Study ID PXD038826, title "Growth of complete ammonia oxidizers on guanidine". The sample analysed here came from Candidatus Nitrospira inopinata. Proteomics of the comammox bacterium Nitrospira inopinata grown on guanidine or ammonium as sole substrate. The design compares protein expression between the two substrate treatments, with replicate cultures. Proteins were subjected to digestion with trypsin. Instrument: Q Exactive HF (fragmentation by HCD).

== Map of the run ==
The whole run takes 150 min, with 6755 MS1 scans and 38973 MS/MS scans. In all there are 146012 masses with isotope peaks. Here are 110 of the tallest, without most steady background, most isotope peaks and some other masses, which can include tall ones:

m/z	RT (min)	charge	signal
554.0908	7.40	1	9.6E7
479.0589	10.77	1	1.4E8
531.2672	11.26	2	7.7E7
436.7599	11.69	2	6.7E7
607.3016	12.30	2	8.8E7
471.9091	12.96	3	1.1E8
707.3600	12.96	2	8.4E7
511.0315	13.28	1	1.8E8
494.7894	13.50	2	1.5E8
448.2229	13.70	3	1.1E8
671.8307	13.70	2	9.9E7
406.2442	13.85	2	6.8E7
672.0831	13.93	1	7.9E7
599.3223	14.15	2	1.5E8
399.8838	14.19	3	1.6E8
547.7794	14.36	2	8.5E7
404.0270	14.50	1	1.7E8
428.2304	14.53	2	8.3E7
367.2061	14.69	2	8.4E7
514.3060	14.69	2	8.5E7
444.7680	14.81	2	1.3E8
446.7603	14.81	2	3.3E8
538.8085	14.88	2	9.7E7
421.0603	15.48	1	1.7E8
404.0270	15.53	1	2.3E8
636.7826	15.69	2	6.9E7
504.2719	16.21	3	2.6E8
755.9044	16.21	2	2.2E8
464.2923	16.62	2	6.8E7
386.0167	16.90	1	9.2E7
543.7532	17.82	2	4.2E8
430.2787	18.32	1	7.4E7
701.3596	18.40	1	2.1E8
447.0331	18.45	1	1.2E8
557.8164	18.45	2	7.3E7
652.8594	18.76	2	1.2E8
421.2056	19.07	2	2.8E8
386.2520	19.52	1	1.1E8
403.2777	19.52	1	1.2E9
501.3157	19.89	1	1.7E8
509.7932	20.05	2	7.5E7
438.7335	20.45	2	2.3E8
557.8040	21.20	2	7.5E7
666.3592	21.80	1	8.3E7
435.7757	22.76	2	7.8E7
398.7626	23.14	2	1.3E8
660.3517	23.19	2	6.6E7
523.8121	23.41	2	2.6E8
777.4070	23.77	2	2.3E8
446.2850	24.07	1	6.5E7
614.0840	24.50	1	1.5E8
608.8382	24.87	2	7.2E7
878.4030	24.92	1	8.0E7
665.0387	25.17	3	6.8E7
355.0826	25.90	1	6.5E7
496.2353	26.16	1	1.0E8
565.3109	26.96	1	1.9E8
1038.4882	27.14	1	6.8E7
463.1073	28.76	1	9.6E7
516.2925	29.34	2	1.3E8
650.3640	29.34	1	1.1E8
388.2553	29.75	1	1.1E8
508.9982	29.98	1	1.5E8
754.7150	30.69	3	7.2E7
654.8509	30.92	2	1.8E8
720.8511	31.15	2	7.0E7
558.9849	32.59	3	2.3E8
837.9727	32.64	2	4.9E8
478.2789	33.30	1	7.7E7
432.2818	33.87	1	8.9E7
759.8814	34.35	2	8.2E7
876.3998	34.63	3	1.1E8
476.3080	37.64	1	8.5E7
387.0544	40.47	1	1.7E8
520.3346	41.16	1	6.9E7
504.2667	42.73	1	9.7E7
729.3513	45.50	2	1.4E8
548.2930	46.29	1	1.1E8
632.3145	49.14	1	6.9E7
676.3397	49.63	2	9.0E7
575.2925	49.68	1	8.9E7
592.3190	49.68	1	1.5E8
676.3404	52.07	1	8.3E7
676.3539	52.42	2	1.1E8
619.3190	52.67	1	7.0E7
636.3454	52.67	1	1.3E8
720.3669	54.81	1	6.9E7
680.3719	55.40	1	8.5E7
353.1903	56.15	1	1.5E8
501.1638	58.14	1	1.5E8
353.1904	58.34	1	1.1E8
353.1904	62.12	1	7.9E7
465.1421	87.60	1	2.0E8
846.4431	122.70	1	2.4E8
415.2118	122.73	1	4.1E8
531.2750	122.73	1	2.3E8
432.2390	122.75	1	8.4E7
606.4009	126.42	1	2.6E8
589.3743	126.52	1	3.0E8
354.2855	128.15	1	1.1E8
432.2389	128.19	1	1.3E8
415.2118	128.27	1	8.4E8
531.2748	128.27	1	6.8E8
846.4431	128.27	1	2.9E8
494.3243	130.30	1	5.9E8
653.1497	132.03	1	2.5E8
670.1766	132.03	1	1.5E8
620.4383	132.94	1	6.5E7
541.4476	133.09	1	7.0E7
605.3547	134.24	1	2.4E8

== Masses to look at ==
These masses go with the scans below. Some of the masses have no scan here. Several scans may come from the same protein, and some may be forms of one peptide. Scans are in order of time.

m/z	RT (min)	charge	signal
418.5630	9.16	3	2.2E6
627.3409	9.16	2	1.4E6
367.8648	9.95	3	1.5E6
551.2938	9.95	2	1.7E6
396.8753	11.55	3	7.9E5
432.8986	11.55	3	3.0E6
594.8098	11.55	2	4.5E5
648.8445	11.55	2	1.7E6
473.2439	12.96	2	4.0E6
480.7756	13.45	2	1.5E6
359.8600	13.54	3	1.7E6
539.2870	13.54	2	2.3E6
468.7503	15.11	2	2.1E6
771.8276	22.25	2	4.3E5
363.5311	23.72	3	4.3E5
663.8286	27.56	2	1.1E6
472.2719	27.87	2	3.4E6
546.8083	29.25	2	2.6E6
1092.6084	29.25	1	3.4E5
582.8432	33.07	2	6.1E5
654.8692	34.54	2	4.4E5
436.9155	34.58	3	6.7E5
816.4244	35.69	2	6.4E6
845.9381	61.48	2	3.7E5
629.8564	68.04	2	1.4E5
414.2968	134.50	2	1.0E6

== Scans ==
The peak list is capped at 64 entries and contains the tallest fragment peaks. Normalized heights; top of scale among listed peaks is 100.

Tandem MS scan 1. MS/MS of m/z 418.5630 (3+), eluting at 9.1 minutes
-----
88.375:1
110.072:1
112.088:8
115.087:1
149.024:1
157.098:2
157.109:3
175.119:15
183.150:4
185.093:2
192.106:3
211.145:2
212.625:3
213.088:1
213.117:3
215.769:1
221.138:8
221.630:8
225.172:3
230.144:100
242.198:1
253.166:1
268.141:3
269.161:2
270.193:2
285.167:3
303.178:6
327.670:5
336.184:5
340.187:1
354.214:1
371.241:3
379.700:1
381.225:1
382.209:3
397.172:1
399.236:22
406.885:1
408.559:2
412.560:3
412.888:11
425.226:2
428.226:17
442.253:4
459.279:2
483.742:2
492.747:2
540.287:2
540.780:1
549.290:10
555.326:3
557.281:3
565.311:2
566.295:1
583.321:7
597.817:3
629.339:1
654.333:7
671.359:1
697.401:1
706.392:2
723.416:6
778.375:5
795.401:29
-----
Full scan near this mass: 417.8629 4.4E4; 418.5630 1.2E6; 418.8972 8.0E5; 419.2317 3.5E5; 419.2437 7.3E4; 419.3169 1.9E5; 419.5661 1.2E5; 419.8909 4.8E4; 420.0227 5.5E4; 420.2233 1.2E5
Assignment: RIEPSPDQRR [firm]
From: Ribonuclease G (rng, A0A0S4KRU8, Candidatus Nitrospira)
What each peak is: 175.12 is y1 | 459.28 is y3 | 230.14 is y3²⁺ | 671.36 is y5 | 336.18 is y5²⁺ | 379.70 is y6²⁺ | 428.23 is y7²⁺ | 492.75 is y8²⁺ | 549.29 is y9²⁺ | 270.19 is b2 | 399.24 is b3 | 583.32 is b5 | 795.40 is b7 | 540.29 is b9²⁺ | 157.11 is y1-H2O | 442.25 is y3-NH3 | 221.63 is y3-NH3²⁺ | 557.28 is y4-NH3 | 654.33 is y5-NH3 | 327.67 is y5-NH3²⁺ | 483.74 is y8-H2O²⁺ | 540.78 is y9-NH3²⁺ | 253.17 is b2-NH3 | 381.23 is b3-H2O | 382.21 is b3-NH3 | 565.31 is b5-H2O | 566.30 is b5-NH3 | 778.38 is b7-NH3 | 242.20 is a2 | 371.24 is a3 | 555.33 is a5 | 412.56 is prec-H2O³⁺ | 412.89 is prec-NH3³⁺ | 157.10 is internal PS-CO | 185.09 is internal PS | 213.09 is internal PD | 285.17 is internal QR | 340.19 is internal IEP | 397.17 is internal PSPD | 112.09 is immonium R-NH3

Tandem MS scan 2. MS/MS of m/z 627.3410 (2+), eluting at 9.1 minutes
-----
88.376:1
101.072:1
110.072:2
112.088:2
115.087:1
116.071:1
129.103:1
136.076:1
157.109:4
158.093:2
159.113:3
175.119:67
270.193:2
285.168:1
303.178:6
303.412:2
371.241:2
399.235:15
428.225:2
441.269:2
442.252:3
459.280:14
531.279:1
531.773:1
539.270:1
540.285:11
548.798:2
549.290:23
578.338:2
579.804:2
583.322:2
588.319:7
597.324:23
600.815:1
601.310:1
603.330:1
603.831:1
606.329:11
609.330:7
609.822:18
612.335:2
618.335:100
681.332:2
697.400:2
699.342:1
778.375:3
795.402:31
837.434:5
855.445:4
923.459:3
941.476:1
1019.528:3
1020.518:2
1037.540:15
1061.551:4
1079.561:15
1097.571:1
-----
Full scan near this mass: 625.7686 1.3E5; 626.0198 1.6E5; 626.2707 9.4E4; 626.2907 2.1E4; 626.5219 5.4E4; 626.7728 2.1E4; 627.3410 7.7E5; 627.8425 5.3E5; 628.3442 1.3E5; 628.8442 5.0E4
The same neutral mass as scan 1, at another charge and at about the same time. Shared peaks include that scan's b3, b5, b7, b9²⁺, y1, y3, y7²⁺ and y9²⁺.
Assignment: RIEPSPDQRR [firm]
From: Ribonuclease G (rng, A0A0S4KRU8, Candidatus Nitrospira)
What each peak is: 175.12 is y1 | 459.28 is y3 | 855.45 is y7 | 428.23 is y7²⁺ | 1097.57 is y9 | 549.29 is y9²⁺ | 270.19 is b2 | 399.24 is b3 | 583.32 is b5 | 795.40 is b7 | 923.46 is b8 | 1079.56 is b9 | 540.29 is b9²⁺ | 157.11 is y1-H2O | 158.09 is y1-NH3 | 441.27 is y3-H2O | 442.25 is y3-NH3 | 837.43 is y7-H2O | 778.38 is b7-NH3 | 1061.55 is b9-H2O | 531.28 is b9-H2O²⁺ | 531.77 is b9-NH3²⁺ | 371.24 is a3 | 618.34 is prec-H2O²⁺ | 285.17 is internal QR | 681.33 is internal PSPDQR | 101.07 is immonium Q | 112.09 is immonium R-NH3

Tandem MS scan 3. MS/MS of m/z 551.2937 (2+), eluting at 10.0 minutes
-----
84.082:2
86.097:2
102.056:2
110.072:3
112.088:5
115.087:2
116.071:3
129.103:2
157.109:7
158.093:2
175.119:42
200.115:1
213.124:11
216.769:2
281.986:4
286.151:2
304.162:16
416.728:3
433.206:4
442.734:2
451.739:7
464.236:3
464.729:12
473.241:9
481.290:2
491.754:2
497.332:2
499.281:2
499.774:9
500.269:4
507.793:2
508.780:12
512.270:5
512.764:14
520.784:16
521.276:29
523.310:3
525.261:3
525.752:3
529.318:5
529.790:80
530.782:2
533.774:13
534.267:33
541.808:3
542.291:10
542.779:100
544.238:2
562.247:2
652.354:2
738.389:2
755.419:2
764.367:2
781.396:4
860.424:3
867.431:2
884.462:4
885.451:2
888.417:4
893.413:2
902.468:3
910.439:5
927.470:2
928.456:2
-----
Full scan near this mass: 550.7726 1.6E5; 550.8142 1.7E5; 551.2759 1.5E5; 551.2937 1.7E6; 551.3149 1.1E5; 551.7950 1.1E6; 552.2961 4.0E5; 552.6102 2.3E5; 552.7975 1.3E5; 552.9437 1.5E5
Assignment: (carb)-RIAREEER [good]
From: Ribonuclease G (rng, A0A0S4KRU8, Candidatus Nitrospira)
What each peak is: 175.12 is y1 | 304.16 is y2 | 433.21 is y3 | 562.25 is y4 | 902.47 is y7 | 451.74 is y7²⁺ | 200.12 is b1 | 927.47 is b7 | 464.24 is b7²⁺ | 157.11 is y1-H2O | 158.09 is y1-NH3 | 286.15 is y2-H2O | 544.24 is y4-H2O | 884.46 is y7-H2O | 885.45 is y7-NH3 | 442.73 is y7-H2O²⁺ | 523.31 is b4-NH3 | 652.35 is b5-NH3 | 781.40 is b6-NH3 | 910.44 is b7-NH3 | 542.29 is prec-H2O²⁺ | 542.78 is prec-NH3²⁺ | 86.10 is immonium L/I | 102.06 is immonium E | 112.09 is immonium R-NH3

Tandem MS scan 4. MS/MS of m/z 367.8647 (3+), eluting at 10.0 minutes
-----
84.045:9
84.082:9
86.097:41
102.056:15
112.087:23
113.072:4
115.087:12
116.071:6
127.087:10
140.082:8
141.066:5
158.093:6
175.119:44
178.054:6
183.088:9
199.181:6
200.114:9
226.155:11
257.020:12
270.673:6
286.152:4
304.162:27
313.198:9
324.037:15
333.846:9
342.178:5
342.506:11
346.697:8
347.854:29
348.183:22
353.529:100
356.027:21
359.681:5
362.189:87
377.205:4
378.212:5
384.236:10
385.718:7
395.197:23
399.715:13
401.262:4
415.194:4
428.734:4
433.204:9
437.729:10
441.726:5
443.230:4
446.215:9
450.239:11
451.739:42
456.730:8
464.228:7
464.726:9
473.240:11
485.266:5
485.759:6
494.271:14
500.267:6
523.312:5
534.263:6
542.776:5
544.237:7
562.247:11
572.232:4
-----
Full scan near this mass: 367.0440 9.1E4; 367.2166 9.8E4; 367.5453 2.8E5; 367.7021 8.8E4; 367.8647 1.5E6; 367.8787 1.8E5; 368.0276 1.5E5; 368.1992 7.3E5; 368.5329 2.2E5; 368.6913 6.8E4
The same neutral mass as scan 3, in a different charge state and at about the same time. Recurring here: scan 3's b1, y1, y2, y3, y4 and y7²⁺.
Assignment: (carb)-RIAREEER [good]
From: Ribonuclease G (rng, A0A0S4KRU8, Candidatus Nitrospira)
What each peak is: 175.12 is y1 | 304.16 is y2 | 433.20 is y3 | 562.25 is y4 | 359.68 is y5²⁺ | 395.20 is y6²⁺ | 451.74 is y7²⁺ | 200.11 is b1 | 313.20 is b2 | 384.24 is b3 | 270.67 is b4²⁺ | 399.72 is b6²⁺ | 158.09 is y1-NH3 | 286.15 is y2-H2O | 415.19 is y3-H2O | 544.24 is y4-H2O | 443.23 is y7-NH3²⁺ | 523.31 is b4-NH3 | 362.19 is prec-NH3³⁺ | 84.05 is immonium E-H2O | 86.10 is immonium L/I | 102.06 is immonium E | 112.09 is immonium R-NH3

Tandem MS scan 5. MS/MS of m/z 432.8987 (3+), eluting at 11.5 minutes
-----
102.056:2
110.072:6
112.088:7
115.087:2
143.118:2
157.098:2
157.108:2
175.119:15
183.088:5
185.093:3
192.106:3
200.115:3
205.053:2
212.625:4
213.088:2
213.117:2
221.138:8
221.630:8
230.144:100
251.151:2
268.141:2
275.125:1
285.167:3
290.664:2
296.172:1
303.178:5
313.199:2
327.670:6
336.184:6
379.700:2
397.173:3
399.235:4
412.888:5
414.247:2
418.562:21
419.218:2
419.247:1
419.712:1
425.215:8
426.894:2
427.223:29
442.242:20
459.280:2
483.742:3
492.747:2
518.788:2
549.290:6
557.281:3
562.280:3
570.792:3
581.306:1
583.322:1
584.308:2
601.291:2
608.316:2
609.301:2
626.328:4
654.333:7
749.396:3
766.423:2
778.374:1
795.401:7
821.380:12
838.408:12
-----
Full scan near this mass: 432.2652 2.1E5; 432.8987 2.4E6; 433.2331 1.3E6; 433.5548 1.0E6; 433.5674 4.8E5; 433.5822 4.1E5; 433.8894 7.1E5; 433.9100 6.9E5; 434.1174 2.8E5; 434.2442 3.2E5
Compared with scan 2, the neutral mass is about 43.01 Da heavier. The peaks in common include scan 2's y1, y3 and y9²⁺. Shifted by that mass: that scan's b2 to 313.20, b3 to 442.24, b5 to 626.33, b7 to 838.41.
Assignment: (carb)-RIEPSPDQRR [good]
From: Ribonuclease G (rng, A0A0S4KRU8, Candidatus Nitrospira)
What each peak is: 175.12 is y1 | 459.28 is y3 | 230.14 is y3²⁺ | 336.18 is y5²⁺ | 379.70 is y6²⁺ | 492.75 is y8²⁺ | 549.29 is y9²⁺ | 200.12 is b1 | 313.20 is b2 | 442.24 is b3 | 626.33 is b5 | 838.41 is b7 | 483.74 is b8²⁺ | 157.11 is y1-H2O | 221.63 is y3-NH3²⁺ | 557.28 is y4-NH3 | 654.33 is y5-NH3 | 327.67 is y5-NH3²⁺ | 419.22 is y7-H2O²⁺ | 296.17 is b2-NH3 | 425.22 is b3-NH3 | 608.32 is b5-H2O | 609.30 is b5-NH3 | 821.38 is b7-NH3 | 414.25 is a3 | 426.89 is prec-H2O³⁺ | 427.22 is prec-NH3³⁺ | 157.10 is internal PS-CO | 185.09 is internal PS | 213.09 is internal PD | 285.17 is internal QR | 397.17 is internal PSPD | 102.06 is immonium E | 112.09 is immonium R-NH3

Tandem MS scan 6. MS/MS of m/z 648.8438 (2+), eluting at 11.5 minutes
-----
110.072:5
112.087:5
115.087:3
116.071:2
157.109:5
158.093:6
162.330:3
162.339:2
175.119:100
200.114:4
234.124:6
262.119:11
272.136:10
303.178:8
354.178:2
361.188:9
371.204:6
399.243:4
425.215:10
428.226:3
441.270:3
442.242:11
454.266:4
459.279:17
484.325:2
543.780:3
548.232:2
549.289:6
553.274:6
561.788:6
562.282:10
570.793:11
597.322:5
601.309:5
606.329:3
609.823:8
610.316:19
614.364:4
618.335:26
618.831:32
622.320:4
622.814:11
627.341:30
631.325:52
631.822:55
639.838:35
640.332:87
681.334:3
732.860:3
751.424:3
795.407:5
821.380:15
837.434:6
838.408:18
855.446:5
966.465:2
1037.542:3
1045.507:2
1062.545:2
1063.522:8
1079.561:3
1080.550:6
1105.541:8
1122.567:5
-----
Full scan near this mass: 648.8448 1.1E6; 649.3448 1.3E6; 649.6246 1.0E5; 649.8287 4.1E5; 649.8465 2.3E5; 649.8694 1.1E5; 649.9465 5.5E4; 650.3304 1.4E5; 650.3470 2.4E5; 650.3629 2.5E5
The same neutral mass as scan 5, in a different charge state and at about the same time. The peaks in common include scan 5's b1, b3, b7, y1, y3 and y9²⁺.
Assignment: (carb)-RIEPSPDQRR [fair]
From: Ribonuclease G (rng, A0A0S4KRU8, Candidatus Nitrospira), if the peptide is right
What each peak is: 175.12 is y1 | 459.28 is y3 | 855.45 is y7 | 428.23 is y7²⁺ | 549.29 is y9²⁺ | 200.11 is b1 | 442.24 is b3 | 838.41 is b7 | 966.47 is b8 | 1122.57 is b9 | 561.79 is b9²⁺ | 157.11 is y1-H2O | 158.09 is y1-NH3 | 441.27 is y3-H2O | 837.43 is y7-H2O | 1079.56 is y9-H2O | 1080.55 is y9-NH3 | 425.22 is b3-NH3 | 821.38 is b7-NH3 | 1105.54 is b9-NH3 | 553.27 is b9-NH3²⁺ | 639.84 is prec-H2O²⁺ | 640.33 is prec-NH3²⁺ | 681.33 is internal PSPDQR | 112.09 is immonium R-NH3

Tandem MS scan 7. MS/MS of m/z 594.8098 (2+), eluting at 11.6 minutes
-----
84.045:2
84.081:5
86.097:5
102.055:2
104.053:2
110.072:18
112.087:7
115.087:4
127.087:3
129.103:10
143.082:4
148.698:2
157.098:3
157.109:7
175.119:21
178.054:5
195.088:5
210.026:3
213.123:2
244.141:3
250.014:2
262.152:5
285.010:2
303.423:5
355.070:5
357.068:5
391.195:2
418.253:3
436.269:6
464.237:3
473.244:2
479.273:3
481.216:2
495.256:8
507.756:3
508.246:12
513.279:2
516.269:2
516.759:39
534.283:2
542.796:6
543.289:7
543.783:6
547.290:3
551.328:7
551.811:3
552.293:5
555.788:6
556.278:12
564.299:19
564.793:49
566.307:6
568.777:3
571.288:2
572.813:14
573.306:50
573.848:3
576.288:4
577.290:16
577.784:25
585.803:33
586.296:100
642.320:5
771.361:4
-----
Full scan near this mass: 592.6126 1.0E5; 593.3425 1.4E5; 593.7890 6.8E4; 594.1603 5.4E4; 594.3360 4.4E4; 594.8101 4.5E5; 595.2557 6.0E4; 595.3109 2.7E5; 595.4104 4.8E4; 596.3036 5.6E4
Assignment: (carb)-IAREEERSR [fair]
From: Ribonuclease G (rng, A0A0S4KRU8, Candidatus Nitrospira), if the peptide is right
What each peak is: 175.12 is y1 | 262.15 is y2 | 418.25 is y3 | 547.29 is y4 | 516.76 is y8²⁺ | 157.10 is b1 | 513.28 is b4 | 642.32 is b5 | 771.36 is b6 | 464.24 is b7²⁺ | 507.76 is b8²⁺ | 157.11 is y1-H2O | 244.14 is y2-H2O | 508.25 is y8-NH3²⁺ | 129.10 is a1 | 585.80 is prec-H2O²⁺ | 586.30 is prec-NH3²⁺ | 84.05 is immonium E-H2O | 86.10 is immonium L/I | 102.06 is immonium E | 112.09 is immonium R-NH3

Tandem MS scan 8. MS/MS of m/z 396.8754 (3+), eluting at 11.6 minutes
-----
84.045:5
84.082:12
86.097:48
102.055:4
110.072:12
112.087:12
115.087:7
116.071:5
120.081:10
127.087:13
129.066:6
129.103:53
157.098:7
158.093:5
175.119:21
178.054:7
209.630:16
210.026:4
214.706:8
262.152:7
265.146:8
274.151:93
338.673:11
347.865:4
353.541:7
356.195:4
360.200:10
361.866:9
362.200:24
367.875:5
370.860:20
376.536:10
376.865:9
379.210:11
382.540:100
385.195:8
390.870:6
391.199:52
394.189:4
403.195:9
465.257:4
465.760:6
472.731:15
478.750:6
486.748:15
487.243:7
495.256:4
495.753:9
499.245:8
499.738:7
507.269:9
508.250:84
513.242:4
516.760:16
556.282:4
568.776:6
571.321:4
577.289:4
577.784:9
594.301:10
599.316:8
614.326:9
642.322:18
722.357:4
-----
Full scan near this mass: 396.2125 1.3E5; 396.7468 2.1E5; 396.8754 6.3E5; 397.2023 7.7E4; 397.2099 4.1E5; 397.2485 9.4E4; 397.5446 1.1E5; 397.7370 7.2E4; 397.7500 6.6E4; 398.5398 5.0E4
Assignment: (carb)-IAREEERSR [good]
From: Ribonuclease G (rng, A0A0S4KRU8, Candidatus Nitrospira)
What each peak is: 175.12 is y1 | 262.15 is y2 | 209.63 is y3²⁺ | 274.15 is y4²⁺ | 338.67 is y5²⁺ | 403.20 is y6²⁺ | 516.76 is y8²⁺ | 157.10 is b1 | 642.32 is b5 | 158.09 is y1-NH3 | 265.15 is y4-H2O²⁺ | 394.19 is y6-H2O²⁺ | 472.73 is y7-NH3²⁺ | 508.25 is y8-NH3²⁺ | 129.10 is a1 | 614.33 is a5 | 390.87 is prec-H2O³⁺ | 391.20 is prec-NH3³⁺ | 84.05 is immonium E-H2O | 86.10 is immonium L/I | 102.06 is immonium E | 112.09 is immonium R-NH3

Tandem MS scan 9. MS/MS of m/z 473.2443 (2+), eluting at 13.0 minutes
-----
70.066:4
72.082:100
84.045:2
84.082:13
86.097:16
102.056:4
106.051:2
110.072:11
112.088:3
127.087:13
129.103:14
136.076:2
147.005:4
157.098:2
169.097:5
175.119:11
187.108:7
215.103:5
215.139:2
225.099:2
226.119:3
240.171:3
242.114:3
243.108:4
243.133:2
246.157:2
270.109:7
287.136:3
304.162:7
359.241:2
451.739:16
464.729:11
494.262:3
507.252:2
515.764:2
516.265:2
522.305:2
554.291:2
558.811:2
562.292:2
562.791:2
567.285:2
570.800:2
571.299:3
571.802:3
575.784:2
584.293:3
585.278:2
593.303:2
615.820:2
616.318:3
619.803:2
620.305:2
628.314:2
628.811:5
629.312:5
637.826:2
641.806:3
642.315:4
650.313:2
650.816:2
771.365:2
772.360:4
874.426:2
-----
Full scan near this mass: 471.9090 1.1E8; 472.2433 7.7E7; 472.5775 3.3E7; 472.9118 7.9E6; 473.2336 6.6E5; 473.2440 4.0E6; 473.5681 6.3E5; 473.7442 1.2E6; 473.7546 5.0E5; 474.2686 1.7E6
Assignment: (carb)-IAREEER [speculative]
From: Ribonuclease G (rng, A0A0S4KRU8, Candidatus Nitrospira), if the peptide is right
What each peak is: 175.12 is y1 | 304.16 is y2 | 157.10 is b1 | 771.37 is b6 | 287.14 is y2-NH3 | 772.36 is y6-NH3 | 129.10 is a1 | 464.73 is prec-NH3²⁺ | 84.05 is immonium E-H2O | 86.10 is immonium L/I | 102.06 is immonium E | 112.09 is immonium R-NH3

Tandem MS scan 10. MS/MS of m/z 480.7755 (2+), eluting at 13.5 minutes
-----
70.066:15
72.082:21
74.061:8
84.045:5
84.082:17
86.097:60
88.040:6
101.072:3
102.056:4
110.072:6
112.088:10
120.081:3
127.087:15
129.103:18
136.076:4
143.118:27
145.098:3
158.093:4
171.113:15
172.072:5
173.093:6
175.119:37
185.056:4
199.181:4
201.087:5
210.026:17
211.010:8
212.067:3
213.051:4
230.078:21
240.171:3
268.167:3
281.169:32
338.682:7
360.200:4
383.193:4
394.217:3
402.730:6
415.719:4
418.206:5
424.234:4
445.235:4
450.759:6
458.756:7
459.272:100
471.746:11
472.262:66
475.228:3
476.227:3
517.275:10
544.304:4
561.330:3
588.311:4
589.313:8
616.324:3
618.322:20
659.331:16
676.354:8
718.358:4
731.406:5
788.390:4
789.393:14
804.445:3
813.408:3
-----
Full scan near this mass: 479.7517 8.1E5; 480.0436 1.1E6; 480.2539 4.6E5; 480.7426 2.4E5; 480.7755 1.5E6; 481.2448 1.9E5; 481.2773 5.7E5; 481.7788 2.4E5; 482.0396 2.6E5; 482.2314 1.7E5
Assignment: (carb)-LKDVMRR [good]
From: Ribonuclease G (rng, A0A0S4KRU8, Candidatus Nitrospira)
What each peak is: 175.12 is y1 | 561.33 is y4 | 281.17 is y4²⁺ | 676.35 is y5 | 338.68 is y5²⁺ | 804.45 is y6 | 402.73 is y6²⁺ | 158.09 is y1-NH3 | 445.24 is y3-NH3 | 544.30 is y4-NH3 | 659.33 is y5-NH3 | 394.22 is y6-NH3²⁺ | 268.17 is b2-NH3 | 383.19 is b3-NH3 | 129.10 is a1 | 472.26 is prec-NH3²⁺ | 72.08 is immonium V | 84.08 is immonium K-NH3 | 86.10 is immonium L/I | 88.04 is immonium D | 112.09 is immonium R-NH3

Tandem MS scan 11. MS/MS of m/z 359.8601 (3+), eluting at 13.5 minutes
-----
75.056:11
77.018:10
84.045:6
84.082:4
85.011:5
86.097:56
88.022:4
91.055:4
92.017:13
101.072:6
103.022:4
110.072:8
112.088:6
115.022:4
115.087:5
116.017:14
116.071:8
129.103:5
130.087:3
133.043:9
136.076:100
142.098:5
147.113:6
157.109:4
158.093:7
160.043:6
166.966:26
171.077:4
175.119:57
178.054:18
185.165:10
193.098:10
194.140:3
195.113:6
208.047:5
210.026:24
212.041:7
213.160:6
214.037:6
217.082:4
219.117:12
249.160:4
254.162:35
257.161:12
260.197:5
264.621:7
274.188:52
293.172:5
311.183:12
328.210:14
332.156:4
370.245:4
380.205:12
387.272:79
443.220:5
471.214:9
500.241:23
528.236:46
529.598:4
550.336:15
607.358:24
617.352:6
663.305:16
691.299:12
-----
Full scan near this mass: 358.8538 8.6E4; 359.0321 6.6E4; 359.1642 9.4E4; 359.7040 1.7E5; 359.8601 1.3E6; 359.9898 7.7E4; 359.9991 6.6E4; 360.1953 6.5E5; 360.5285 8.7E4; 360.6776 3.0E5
Assignment: RPGC(cam)GYIVR [firm]
From: Ribonuclease G (rng, A0A0S4KRU8, Candidatus Nitrospira)
What each peak is: 175.12 is y1 | 274.19 is y2 | 387.27 is y3 | 194.14 is y3²⁺ | 550.34 is y4 | 607.36 is y5 | 254.16 is b2 | 311.18 is b3 | 471.21 is b4 | 528.24 is b5 | 264.62 is b5²⁺ | 691.30 is b6 | 157.11 is y1-H2O | 158.09 is y1-NH3 | 257.16 is y2-NH3 | 370.25 is y3-NH3 | 293.17 is b3-H2O | 443.22 is b8-H2O²⁺ | 500.24 is a5 | 663.31 is a6 | 185.17 is internal IV-CO | 213.16 is internal IV | 86.10 is immonium L/I | 112.09 is immonium R-NH3 | 133.04 is immonium C(cam) | 136.08 is immonium Y

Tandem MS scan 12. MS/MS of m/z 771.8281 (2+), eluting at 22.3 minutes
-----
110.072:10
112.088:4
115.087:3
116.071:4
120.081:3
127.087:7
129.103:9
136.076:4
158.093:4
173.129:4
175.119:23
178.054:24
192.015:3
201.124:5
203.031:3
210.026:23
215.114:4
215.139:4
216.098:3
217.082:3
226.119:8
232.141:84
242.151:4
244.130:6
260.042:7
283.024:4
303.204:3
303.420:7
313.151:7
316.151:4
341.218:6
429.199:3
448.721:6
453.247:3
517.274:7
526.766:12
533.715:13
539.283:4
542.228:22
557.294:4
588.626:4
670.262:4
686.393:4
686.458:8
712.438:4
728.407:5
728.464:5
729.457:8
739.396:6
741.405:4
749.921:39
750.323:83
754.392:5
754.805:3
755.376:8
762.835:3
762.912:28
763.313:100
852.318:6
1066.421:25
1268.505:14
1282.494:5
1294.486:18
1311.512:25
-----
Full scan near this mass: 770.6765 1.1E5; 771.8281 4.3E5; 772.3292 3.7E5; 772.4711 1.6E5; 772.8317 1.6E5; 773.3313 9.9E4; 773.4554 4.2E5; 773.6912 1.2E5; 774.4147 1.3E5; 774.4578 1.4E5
Assignment: (carb)-SLSEPC(cam)RYC(cam)DGR [tentative]
From: Ribonuclease G (rng, A0A0S4KRU8, Candidatus Nitrospira), if the peptide is right
What each peak is: 175.12 is y1 | 232.14 is y2 | 670.26 is y5 | 542.23 is y8²⁺ | 244.13 is b2 | 1311.51 is b10 | 158.09 is y1-NH3 | 215.11 is y2-NH3 | 1066.42 is y8-NH3 | 533.72 is y8-NH3²⁺ | 1282.49 is y10-NH3 | 226.12 is b2-H2O | 313.15 is b3-H2O | 1294.49 is b10-NH3 | 763.31 is prec-NH3²⁺ | 173.13 is internal LS-CO | 201.12 is internal LS | 217.08 is internal SE | 852.32 is internal PC(cam)RYC(cam)D | 112.09 is immonium R-NH3 | 136.08 is immonium Y

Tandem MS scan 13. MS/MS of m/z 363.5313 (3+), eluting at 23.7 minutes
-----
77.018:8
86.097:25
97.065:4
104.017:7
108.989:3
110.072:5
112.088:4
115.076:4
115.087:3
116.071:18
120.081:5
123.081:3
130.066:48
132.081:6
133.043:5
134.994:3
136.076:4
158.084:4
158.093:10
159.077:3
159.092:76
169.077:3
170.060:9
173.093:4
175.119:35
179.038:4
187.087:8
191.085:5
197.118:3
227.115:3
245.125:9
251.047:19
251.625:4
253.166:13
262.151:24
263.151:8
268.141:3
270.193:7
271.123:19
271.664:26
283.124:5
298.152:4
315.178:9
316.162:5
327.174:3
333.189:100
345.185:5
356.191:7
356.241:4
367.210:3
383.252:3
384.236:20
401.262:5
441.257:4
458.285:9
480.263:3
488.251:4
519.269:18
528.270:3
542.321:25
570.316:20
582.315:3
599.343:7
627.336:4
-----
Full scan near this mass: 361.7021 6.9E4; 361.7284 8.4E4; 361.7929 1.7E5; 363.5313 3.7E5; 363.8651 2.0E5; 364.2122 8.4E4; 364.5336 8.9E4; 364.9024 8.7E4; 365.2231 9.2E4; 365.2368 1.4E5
Assignment: LRNWWASR [firm]
From: Uncharacterized protein (NITINOP_1862, A0A0S4KYS0, Candidatus Nitrospira)
What each peak is: 175.12 is y1 | 262.15 is y2 | 333.19 is y3 | 519.27 is y4 | 488.25 is y7²⁺ | 270.19 is b2 | 384.24 is b3 | 570.32 is b4 | 158.09 is y1-NH3 | 245.13 is y2-NH3 | 315.18 is y3-H2O | 316.16 is y3-NH3 | 251.63 is y4-NH3²⁺ | 253.17 is b2-NH3 | 367.21 is b3-NH3 | 356.24 is a3 | 542.32 is a4 | 159.08 is internal AS | 86.10 is immonium L/I | 112.09 is immonium R-NH3 | 159.09 is immonium W

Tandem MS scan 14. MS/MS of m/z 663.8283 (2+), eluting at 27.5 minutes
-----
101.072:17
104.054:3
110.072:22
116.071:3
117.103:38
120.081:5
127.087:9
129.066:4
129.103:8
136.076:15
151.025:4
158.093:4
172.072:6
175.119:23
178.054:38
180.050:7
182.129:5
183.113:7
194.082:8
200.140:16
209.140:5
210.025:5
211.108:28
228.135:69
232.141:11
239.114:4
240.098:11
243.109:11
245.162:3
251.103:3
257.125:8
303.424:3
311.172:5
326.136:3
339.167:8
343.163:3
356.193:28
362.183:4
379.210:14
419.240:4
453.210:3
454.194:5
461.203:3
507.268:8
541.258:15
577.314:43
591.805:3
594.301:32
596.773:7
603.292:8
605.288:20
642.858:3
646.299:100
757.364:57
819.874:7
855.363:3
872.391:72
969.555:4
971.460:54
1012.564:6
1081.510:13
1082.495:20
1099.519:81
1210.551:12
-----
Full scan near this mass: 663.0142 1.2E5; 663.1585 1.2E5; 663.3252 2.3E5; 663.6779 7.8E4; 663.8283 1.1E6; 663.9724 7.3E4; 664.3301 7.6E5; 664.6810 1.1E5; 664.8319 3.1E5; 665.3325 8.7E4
Assignment: VQQVDYSQFGR [firm]
From: Uncharacterized protein (NITINOP_1862, A0A0S4KYS0, Candidatus Nitrospira)
What each peak is: 175.12 is y1 | 232.14 is y2 | 379.21 is y3 | 507.27 is y4 | 594.30 is y5 | 757.36 is y6 | 872.39 is y7 | 971.46 is y8 | 1099.52 is y9 | 228.14 is b2 | 356.19 is b3 | 158.09 is y1-NH3 | 362.18 is y3-NH3 | 855.36 is y7-NH3 | 1081.51 is y9-H2O | 1082.50 is y9-NH3 | 541.26 is y9-H2O²⁺ | 1210.55 is y10-NH3 | 605.29 is y10-H2O²⁺ | 211.11 is b2-NH3 | 339.17 is b3-NH3 | 200.14 is a2 | 251.10 is internal YS | 257.13 is internal QQ | 343.16 is internal QVD | 101.07 is immonium Q | 120.08 is immonium F | 136.08 is immonium Y

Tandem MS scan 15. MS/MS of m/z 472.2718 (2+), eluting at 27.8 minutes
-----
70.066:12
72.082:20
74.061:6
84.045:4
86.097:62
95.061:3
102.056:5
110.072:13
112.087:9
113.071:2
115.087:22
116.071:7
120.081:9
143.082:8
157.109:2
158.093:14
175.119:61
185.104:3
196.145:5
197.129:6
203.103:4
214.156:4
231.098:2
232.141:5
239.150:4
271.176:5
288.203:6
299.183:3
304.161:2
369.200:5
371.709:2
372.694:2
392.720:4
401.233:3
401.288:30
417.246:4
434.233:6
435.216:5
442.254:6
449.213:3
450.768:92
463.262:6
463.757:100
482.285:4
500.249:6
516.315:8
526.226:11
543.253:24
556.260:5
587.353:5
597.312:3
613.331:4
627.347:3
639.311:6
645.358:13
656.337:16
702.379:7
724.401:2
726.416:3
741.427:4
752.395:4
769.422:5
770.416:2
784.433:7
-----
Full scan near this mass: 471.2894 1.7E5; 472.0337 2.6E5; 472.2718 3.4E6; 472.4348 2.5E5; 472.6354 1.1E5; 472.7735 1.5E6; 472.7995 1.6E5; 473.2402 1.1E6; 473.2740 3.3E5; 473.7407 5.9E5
Assignment: (carb)-VREDLLR [good]
From: Ribonuclease G (rng, A0A0S4KRU8, Candidatus Nitrospira)
What each peak is: 175.12 is y1 | 288.20 is y2 | 401.29 is y3 | 516.32 is y4 | 645.36 is y5 | 401.23 is y6²⁺ | 143.08 is b1 | 299.18 is b2 | 543.25 is b4 | 656.34 is b5 | 769.42 is b6 | 157.11 is y1-H2O | 158.09 is y1-NH3 | 271.18 is y2-NH3 | 627.35 is y5-H2O | 784.43 is y6-NH3 | 392.72 is y6-NH3²⁺ | 526.23 is b4-NH3 | 639.31 is b5-NH3 | 752.40 is b6-NH3 | 115.09 is a1 | 741.43 is a6 | 463.26 is prec-H2O²⁺ | 463.76 is prec-NH3²⁺ | 72.08 is immonium V | 84.05 is immonium E-H2O | 86.10 is immonium L/I | 102.06 is immonium E | 112.09 is immonium R-NH3

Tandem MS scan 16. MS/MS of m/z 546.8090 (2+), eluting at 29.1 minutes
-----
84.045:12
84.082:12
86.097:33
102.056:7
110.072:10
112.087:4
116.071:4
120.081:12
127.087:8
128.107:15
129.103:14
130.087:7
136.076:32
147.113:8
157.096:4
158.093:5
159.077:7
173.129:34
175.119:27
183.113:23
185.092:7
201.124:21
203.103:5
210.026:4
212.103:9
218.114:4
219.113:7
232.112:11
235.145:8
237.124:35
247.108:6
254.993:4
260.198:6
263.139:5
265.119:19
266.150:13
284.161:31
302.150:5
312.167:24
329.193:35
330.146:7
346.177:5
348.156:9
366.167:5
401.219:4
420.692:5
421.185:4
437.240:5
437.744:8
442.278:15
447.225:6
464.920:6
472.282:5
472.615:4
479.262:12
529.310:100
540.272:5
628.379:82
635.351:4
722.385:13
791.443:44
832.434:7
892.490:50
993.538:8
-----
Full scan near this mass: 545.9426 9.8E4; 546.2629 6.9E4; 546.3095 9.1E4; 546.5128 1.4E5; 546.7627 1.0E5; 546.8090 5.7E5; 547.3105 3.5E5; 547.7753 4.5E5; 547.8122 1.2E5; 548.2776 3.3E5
Assignment: VTTYVSLPGR [firm]
From: Ribonuclease G (rng, A0A0S4KRU8, Candidatus Nitrospira)
What each peak is: 175.12 is y1 | 329.19 is y3 | 442.28 is y4 | 529.31 is y5 | 628.38 is y6 | 791.44 is y7 | 892.49 is y8 | 993.54 is y9 | 201.12 is b2 | 158.09 is y1-NH3 | 312.17 is y3-NH3 | 437.74 is y8-H2O²⁺ | 183.11 is b2-H2O | 284.16 is b3-H2O | 447.23 is b4-H2O | 173.13 is a2 | 185.09 is internal TT-H2O | 203.10 is internal TT | 235.15 is internal YV-CO | 237.12 is internal TY-CO | 247.11 is internal TY-H2O | 263.14 is internal YV | 265.12 is internal TY | 348.16 is internal TTY-H2O | 366.17 is internal TTY | 86.10 is immonium L/I | 112.09 is immonium R-NH3 | 136.08 is immonium Y

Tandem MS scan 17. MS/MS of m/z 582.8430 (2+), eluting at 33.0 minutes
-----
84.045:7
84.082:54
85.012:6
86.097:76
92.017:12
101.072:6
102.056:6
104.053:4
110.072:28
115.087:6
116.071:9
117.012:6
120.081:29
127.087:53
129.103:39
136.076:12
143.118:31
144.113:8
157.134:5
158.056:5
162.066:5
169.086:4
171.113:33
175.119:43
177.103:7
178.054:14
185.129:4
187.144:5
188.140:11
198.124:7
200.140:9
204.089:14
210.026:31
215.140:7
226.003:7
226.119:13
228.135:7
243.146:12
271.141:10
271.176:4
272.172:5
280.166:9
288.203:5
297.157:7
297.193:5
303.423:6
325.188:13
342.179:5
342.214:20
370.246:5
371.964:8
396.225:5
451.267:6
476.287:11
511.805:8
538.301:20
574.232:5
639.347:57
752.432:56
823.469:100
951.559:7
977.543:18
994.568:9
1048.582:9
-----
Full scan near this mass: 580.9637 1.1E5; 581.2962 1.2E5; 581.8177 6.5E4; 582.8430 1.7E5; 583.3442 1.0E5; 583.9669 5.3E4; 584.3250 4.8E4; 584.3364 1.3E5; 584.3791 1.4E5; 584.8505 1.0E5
Assignment: VAK(carb)ALTSYIR [fair]; (carb)-VAKALTSYIR [speculative]
These differ only in where the modification sits.
From: Putative RND-type efflux transporter, transmembrane pump (NITINOP_0714, A0A0S4KQR6, Candidatus Nitrospira)
What each peak is (best match): 175.12 is y1 | 288.20 is y2 | 451.27 is y3 | 538.30 is y4 | 639.35 is y5 | 752.43 is y6 | 823.47 is y7 | 994.57 is y8 | 171.11 is b2 | 342.21 is b3 | 271.18 is y2-NH3 | 977.54 is y8-NH3 | 1048.58 is y9-NH3 | 325.19 is b3-NH3 | 396.23 is b4-NH3 | 143.12 is a2 | 157.13 is internal AL-CO | 185.13 is internal AL | 187.14 is internal LT-CO | 215.14 is internal LT | 243.15 is internal AK(carb) | 86.10 is immonium L/I | 136.08 is immonium Y

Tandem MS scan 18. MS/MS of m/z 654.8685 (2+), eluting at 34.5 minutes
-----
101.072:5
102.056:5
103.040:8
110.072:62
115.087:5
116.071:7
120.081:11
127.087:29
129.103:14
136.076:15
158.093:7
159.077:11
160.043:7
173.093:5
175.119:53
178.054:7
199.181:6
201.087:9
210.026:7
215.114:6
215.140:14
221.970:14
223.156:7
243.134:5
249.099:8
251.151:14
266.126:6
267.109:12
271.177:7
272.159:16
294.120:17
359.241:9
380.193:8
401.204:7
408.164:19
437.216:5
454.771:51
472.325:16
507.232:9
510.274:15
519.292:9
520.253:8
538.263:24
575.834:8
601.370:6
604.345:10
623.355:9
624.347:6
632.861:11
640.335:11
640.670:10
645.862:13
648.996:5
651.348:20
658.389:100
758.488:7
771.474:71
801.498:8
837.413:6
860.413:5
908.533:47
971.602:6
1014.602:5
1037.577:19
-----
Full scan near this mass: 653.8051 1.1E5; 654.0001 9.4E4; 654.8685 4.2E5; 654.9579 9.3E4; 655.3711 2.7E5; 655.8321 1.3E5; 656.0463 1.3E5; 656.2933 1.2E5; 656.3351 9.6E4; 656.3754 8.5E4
Assignment: TGLEHLGEIALR [firm]
From: Putative RND-type efflux transporter, transmembrane pump (NITINOP_0714, A0A0S4KQR6, Candidatus Nitrospira)
What each peak is: 175.12 is y1 | 359.24 is y3 | 472.33 is y4 | 601.37 is y5 | 658.39 is y6 | 771.47 is y7 | 908.53 is y8 | 454.77 is y8²⁺ | 1037.58 is y9 | 519.29 is y9²⁺ | 575.83 is y10²⁺ | 604.35 is y11²⁺ | 159.08 is b2 | 272.16 is b3 | 401.20 is b4 | 538.26 is b5 | 651.35 is b6 | 837.41 is b8 | 158.09 is y1-NH3 | 271.18 is y2-NH3 | 520.25 is b5-H2O | 623.36 is a6 | 645.86 is prec-H2O²⁺ | 215.14 is internal LE-CO | 223.16 is internal HL-CO | 243.13 is internal LE | 249.10 is internal EH-H2O | 251.15 is internal HL | 267.11 is internal EH | 380.19 is internal LEH | 437.22 is internal GLEH | 102.06 is immonium E | 110.07 is immonium H

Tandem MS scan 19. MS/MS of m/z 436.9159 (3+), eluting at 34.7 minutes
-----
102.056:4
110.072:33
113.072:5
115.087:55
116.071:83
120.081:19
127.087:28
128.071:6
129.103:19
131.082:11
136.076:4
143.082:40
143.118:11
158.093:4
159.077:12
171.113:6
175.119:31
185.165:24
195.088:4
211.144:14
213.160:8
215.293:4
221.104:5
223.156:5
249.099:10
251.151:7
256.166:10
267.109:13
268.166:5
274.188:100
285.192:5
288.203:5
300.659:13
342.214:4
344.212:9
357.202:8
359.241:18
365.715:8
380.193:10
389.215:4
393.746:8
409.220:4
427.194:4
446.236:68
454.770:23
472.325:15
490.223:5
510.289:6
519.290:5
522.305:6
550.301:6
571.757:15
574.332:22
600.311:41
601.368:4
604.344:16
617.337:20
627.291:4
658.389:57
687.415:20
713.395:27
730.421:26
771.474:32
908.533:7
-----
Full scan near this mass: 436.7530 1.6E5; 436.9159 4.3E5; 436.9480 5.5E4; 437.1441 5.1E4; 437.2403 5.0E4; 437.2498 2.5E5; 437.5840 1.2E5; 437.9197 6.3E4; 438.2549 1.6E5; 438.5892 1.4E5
Same neutral mass as scan 18, at another charge and at about the same time. Shared peaks include that scan's y4, y5, y6, y7, y8, y8²⁺, y9²⁺ and y11²⁺.
Assignment: TGLEHLGEIALR [firm]
From: Putative RND-type efflux transporter, transmembrane pump (NITINOP_0714, A0A0S4KQR6, Candidatus Nitrospira)
What each peak is: 175.12 is y1 | 288.20 is y2 | 359.24 is y3 | 472.33 is y4 | 601.37 is y5 | 658.39 is y6 | 771.47 is y7 | 908.53 is y8 | 454.77 is y8²⁺ | 519.29 is y9²⁺ | 604.34 is y11²⁺ | 159.08 is b2 | 158.09 is y1-NH3 | 342.21 is y3-NH3 | 510.29 is y9-H2O²⁺ | 131.08 is a2 | 380.19 is internal LEH | 102.06 is immonium E | 110.07 is immonium H

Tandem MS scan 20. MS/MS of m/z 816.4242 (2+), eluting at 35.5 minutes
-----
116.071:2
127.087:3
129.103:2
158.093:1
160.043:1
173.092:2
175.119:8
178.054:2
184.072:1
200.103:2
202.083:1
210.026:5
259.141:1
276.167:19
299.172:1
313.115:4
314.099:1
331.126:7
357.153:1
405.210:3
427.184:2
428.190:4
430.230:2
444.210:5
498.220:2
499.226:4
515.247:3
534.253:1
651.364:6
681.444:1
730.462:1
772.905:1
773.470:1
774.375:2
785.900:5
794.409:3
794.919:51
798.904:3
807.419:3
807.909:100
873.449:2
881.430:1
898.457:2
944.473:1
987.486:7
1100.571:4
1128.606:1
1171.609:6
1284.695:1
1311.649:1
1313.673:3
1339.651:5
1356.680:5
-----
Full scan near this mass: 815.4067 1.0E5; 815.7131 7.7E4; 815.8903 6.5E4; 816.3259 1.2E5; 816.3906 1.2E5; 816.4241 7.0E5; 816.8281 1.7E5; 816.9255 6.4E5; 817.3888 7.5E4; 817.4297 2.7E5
Assignment: (carb)-GTEIAINVTREETR [good]
From: Ribonuclease G (rng, A0A0S4KRU8, Candidatus Nitrospira)
What each peak is: 175.12 is y1 | 276.17 is y2 | 405.21 is y3 | 534.25 is y4 | 651.36 is y11²⁺ | 202.08 is b2 | 331.13 is b3 | 444.21 is b4 | 515.25 is b5 | 1356.68 is b12 | 158.09 is y1-NH3 | 259.14 is y2-NH3 | 774.38 is y6-NH3 | 873.45 is y7-NH3 | 987.49 is y8-NH3 | 1100.57 is y9-NH3 | 1171.61 is y10-NH3 | 1284.70 is y11-NH3 | 184.07 is b2-H2O | 313.12 is b3-H2O | 1339.65 is b12-NH3 | 807.42 is prec-H2O²⁺ | 807.91 is prec-NH3²⁺ | 299.17 is internal AIN

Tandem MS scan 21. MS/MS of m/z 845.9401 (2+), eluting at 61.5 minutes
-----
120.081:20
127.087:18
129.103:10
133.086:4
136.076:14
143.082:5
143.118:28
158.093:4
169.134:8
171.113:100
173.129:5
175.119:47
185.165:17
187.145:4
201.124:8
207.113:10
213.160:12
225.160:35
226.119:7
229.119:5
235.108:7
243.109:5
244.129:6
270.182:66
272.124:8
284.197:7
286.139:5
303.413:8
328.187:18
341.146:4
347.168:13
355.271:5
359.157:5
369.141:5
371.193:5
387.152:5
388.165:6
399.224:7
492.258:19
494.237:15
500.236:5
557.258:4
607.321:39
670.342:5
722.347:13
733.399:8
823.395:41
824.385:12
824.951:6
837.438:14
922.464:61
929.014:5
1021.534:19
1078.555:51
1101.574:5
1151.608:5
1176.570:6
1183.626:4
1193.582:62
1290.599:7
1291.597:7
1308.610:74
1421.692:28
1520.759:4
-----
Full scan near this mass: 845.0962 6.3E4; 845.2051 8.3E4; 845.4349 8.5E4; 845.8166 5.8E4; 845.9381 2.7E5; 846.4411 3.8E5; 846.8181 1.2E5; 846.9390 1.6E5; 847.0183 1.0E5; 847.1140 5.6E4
Assignment: VAVLDN(deam)GVVTDLFGDR [firm]
From: Ribonuclease G (rng, A0A0S4KRU8, Candidatus Nitrospira)
What each peak is: 175.12 is y1 | 347.17 is y3 | 494.24 is y4 | 607.32 is y5 | 722.35 is y6 | 823.40 is y7 | 922.46 is y8 | 1021.53 is y9 | 1078.56 is y10 | 1193.58 is y11 | 1308.61 is y12 | 1421.69 is y13 | 1520.76 is y14 | 171.11 is b2 | 270.18 is b3 | 670.34 is b7 | 158.09 is y1-NH3 | 1290.60 is y12-H2O | 143.12 is a2 | 173.13 is internal VT-CO | 185.17 is internal VL-CO | 201.12 is internal VT | 213.16 is internal VL | 229.12 is internal LD | 272.12 is internal N(deam)GV | 284.20 is internal AVL | 328.19 is internal VLD | 371.19 is internal N(deam)GVV | 387.15 is internal DN(deam)GV | 399.22 is internal AVLD | 120.08 is immonium F | 1291.60 is y12-H2O 13C

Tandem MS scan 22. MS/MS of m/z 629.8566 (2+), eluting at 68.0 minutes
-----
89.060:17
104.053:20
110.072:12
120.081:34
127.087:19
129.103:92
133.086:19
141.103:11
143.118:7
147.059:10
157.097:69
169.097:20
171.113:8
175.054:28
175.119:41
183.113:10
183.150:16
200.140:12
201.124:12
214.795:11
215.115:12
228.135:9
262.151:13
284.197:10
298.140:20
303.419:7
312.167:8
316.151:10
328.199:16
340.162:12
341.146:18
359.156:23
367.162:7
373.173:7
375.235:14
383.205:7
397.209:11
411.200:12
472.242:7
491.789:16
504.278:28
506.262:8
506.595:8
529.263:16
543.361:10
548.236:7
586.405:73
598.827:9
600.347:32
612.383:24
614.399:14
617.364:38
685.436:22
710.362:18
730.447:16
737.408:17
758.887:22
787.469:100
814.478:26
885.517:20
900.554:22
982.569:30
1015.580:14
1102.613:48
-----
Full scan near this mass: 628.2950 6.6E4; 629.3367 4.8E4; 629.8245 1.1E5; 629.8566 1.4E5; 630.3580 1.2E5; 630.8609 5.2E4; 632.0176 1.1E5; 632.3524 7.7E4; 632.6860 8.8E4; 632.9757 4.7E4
Assignment: (carb)-ISDLGLIEISR [good]
From: Ribonuclease G (rng, A0A0S4KRU8, Candidatus Nitrospira)
What each peak is: 175.12 is y1 | 262.15 is y2 | 375.24 is y3 | 504.28 is y4 | 617.36 is y5 | 730.45 is y6 | 787.47 is y7 | 900.55 is y8 | 1015.58 is y9 | 1102.61 is y10 | 157.10 is b1 | 359.16 is b3 | 472.24 is b4 | 529.26 is b5 | 341.15 is b3-H2O | 129.10 is a1 | 143.12 is internal LG-CO | 171.11 is internal LG | 183.11 is internal IS-H2O | 201.12 is internal IS | 284.20 is internal LGL | 298.14 is internal SDL-H2O | 316.15 is internal SDL | 373.17 is internal SDLG

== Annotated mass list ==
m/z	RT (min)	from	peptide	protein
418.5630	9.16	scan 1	RIEPSPDQRR	rng
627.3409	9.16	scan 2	RIEPSPDQRR	rng
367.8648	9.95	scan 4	(carb)-RIAREEER	rng
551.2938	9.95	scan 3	(carb)-RIAREEER	rng
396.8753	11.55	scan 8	(carb)-IAREEERSR	rng
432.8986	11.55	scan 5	(carb)-RIEPSPDQRR	rng
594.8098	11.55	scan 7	(carb)-IAREEERSR (uncertain)	rng, if the peptide is right
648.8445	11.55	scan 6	(carb)-RIEPSPDQRR (uncertain)	rng, if the peptide is right
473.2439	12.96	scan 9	(carb)-IAREEER (only a guess)	rng, if the peptide is right
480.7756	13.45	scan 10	(carb)-LKDVMRR	rng
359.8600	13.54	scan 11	RPGC(cam)GYIVR	rng
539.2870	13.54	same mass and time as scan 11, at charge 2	RPGC(cam)GYIVR	rng
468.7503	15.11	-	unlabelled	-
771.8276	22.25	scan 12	(carb)-SLSEPC(cam)RYC(cam)DGR (only a guess)	rng, if the peptide is right
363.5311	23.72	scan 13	LRNWWASR	Uncharacterized protein (A0A0S4KYS0)
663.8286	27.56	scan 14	VQQVDYSQFGR	Uncharacterized protein (A0A0S4KYS0)
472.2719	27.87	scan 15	(carb)-VREDLLR	rng
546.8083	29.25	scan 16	VTTYVSLPGR	rng
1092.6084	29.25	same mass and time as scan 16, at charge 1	VTTYVSLPGR	rng
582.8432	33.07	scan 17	VAK(carb)ALTSYIR (site uncertain)	Putative RND-type efflux transporter, transmembrane pump (A0A0S4KQR6)
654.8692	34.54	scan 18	TGLEHLGEIALR	Putative RND-type efflux transporter, transmembrane pump (A0A0S4KQR6)
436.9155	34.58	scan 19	TGLEHLGEIALR	Putative RND-type efflux transporter, transmembrane pump (A0A0S4KQR6)
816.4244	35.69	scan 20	(carb)-GTEIAINVTREETR	rng
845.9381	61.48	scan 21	VAVLDN(deam)GVVTDLFGDR	rng
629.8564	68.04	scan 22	(carb)-ISDLGLIEISR	rng
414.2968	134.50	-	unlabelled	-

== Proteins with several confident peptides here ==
- Scans 1, 2, 3, 4, 5, 8, 10, 11, 15, 16, 20, 21 and 22: 10 peptides of Ribonuclease G (rng, A0A0S4KRU8, Candidatus Nitrospira). These scans cover residues 2-31, 132-141, 157-173, 176-184, 393-403, 406-412 and 443-452 of its 502 residues. Scans 6, 7, 9 and 12 may belong here too.
- Scans 13 and 14: 2 peptides of Uncharacterized protein (NITINOP_1862, A0A0S4KYS0, Candidatus Nitrospira). These scans cover residues 140-150 and 175-182 of its 184 residues.
- Scans 17, 18 and 19: 2 peptides of Putative RND-type efflux transporter, transmembrane pump (NITINOP_0714, A0A0S4KQR6, Candidatus Nitrospira). These scans cover residues 627-636 and 824-835 of its 1125 residues.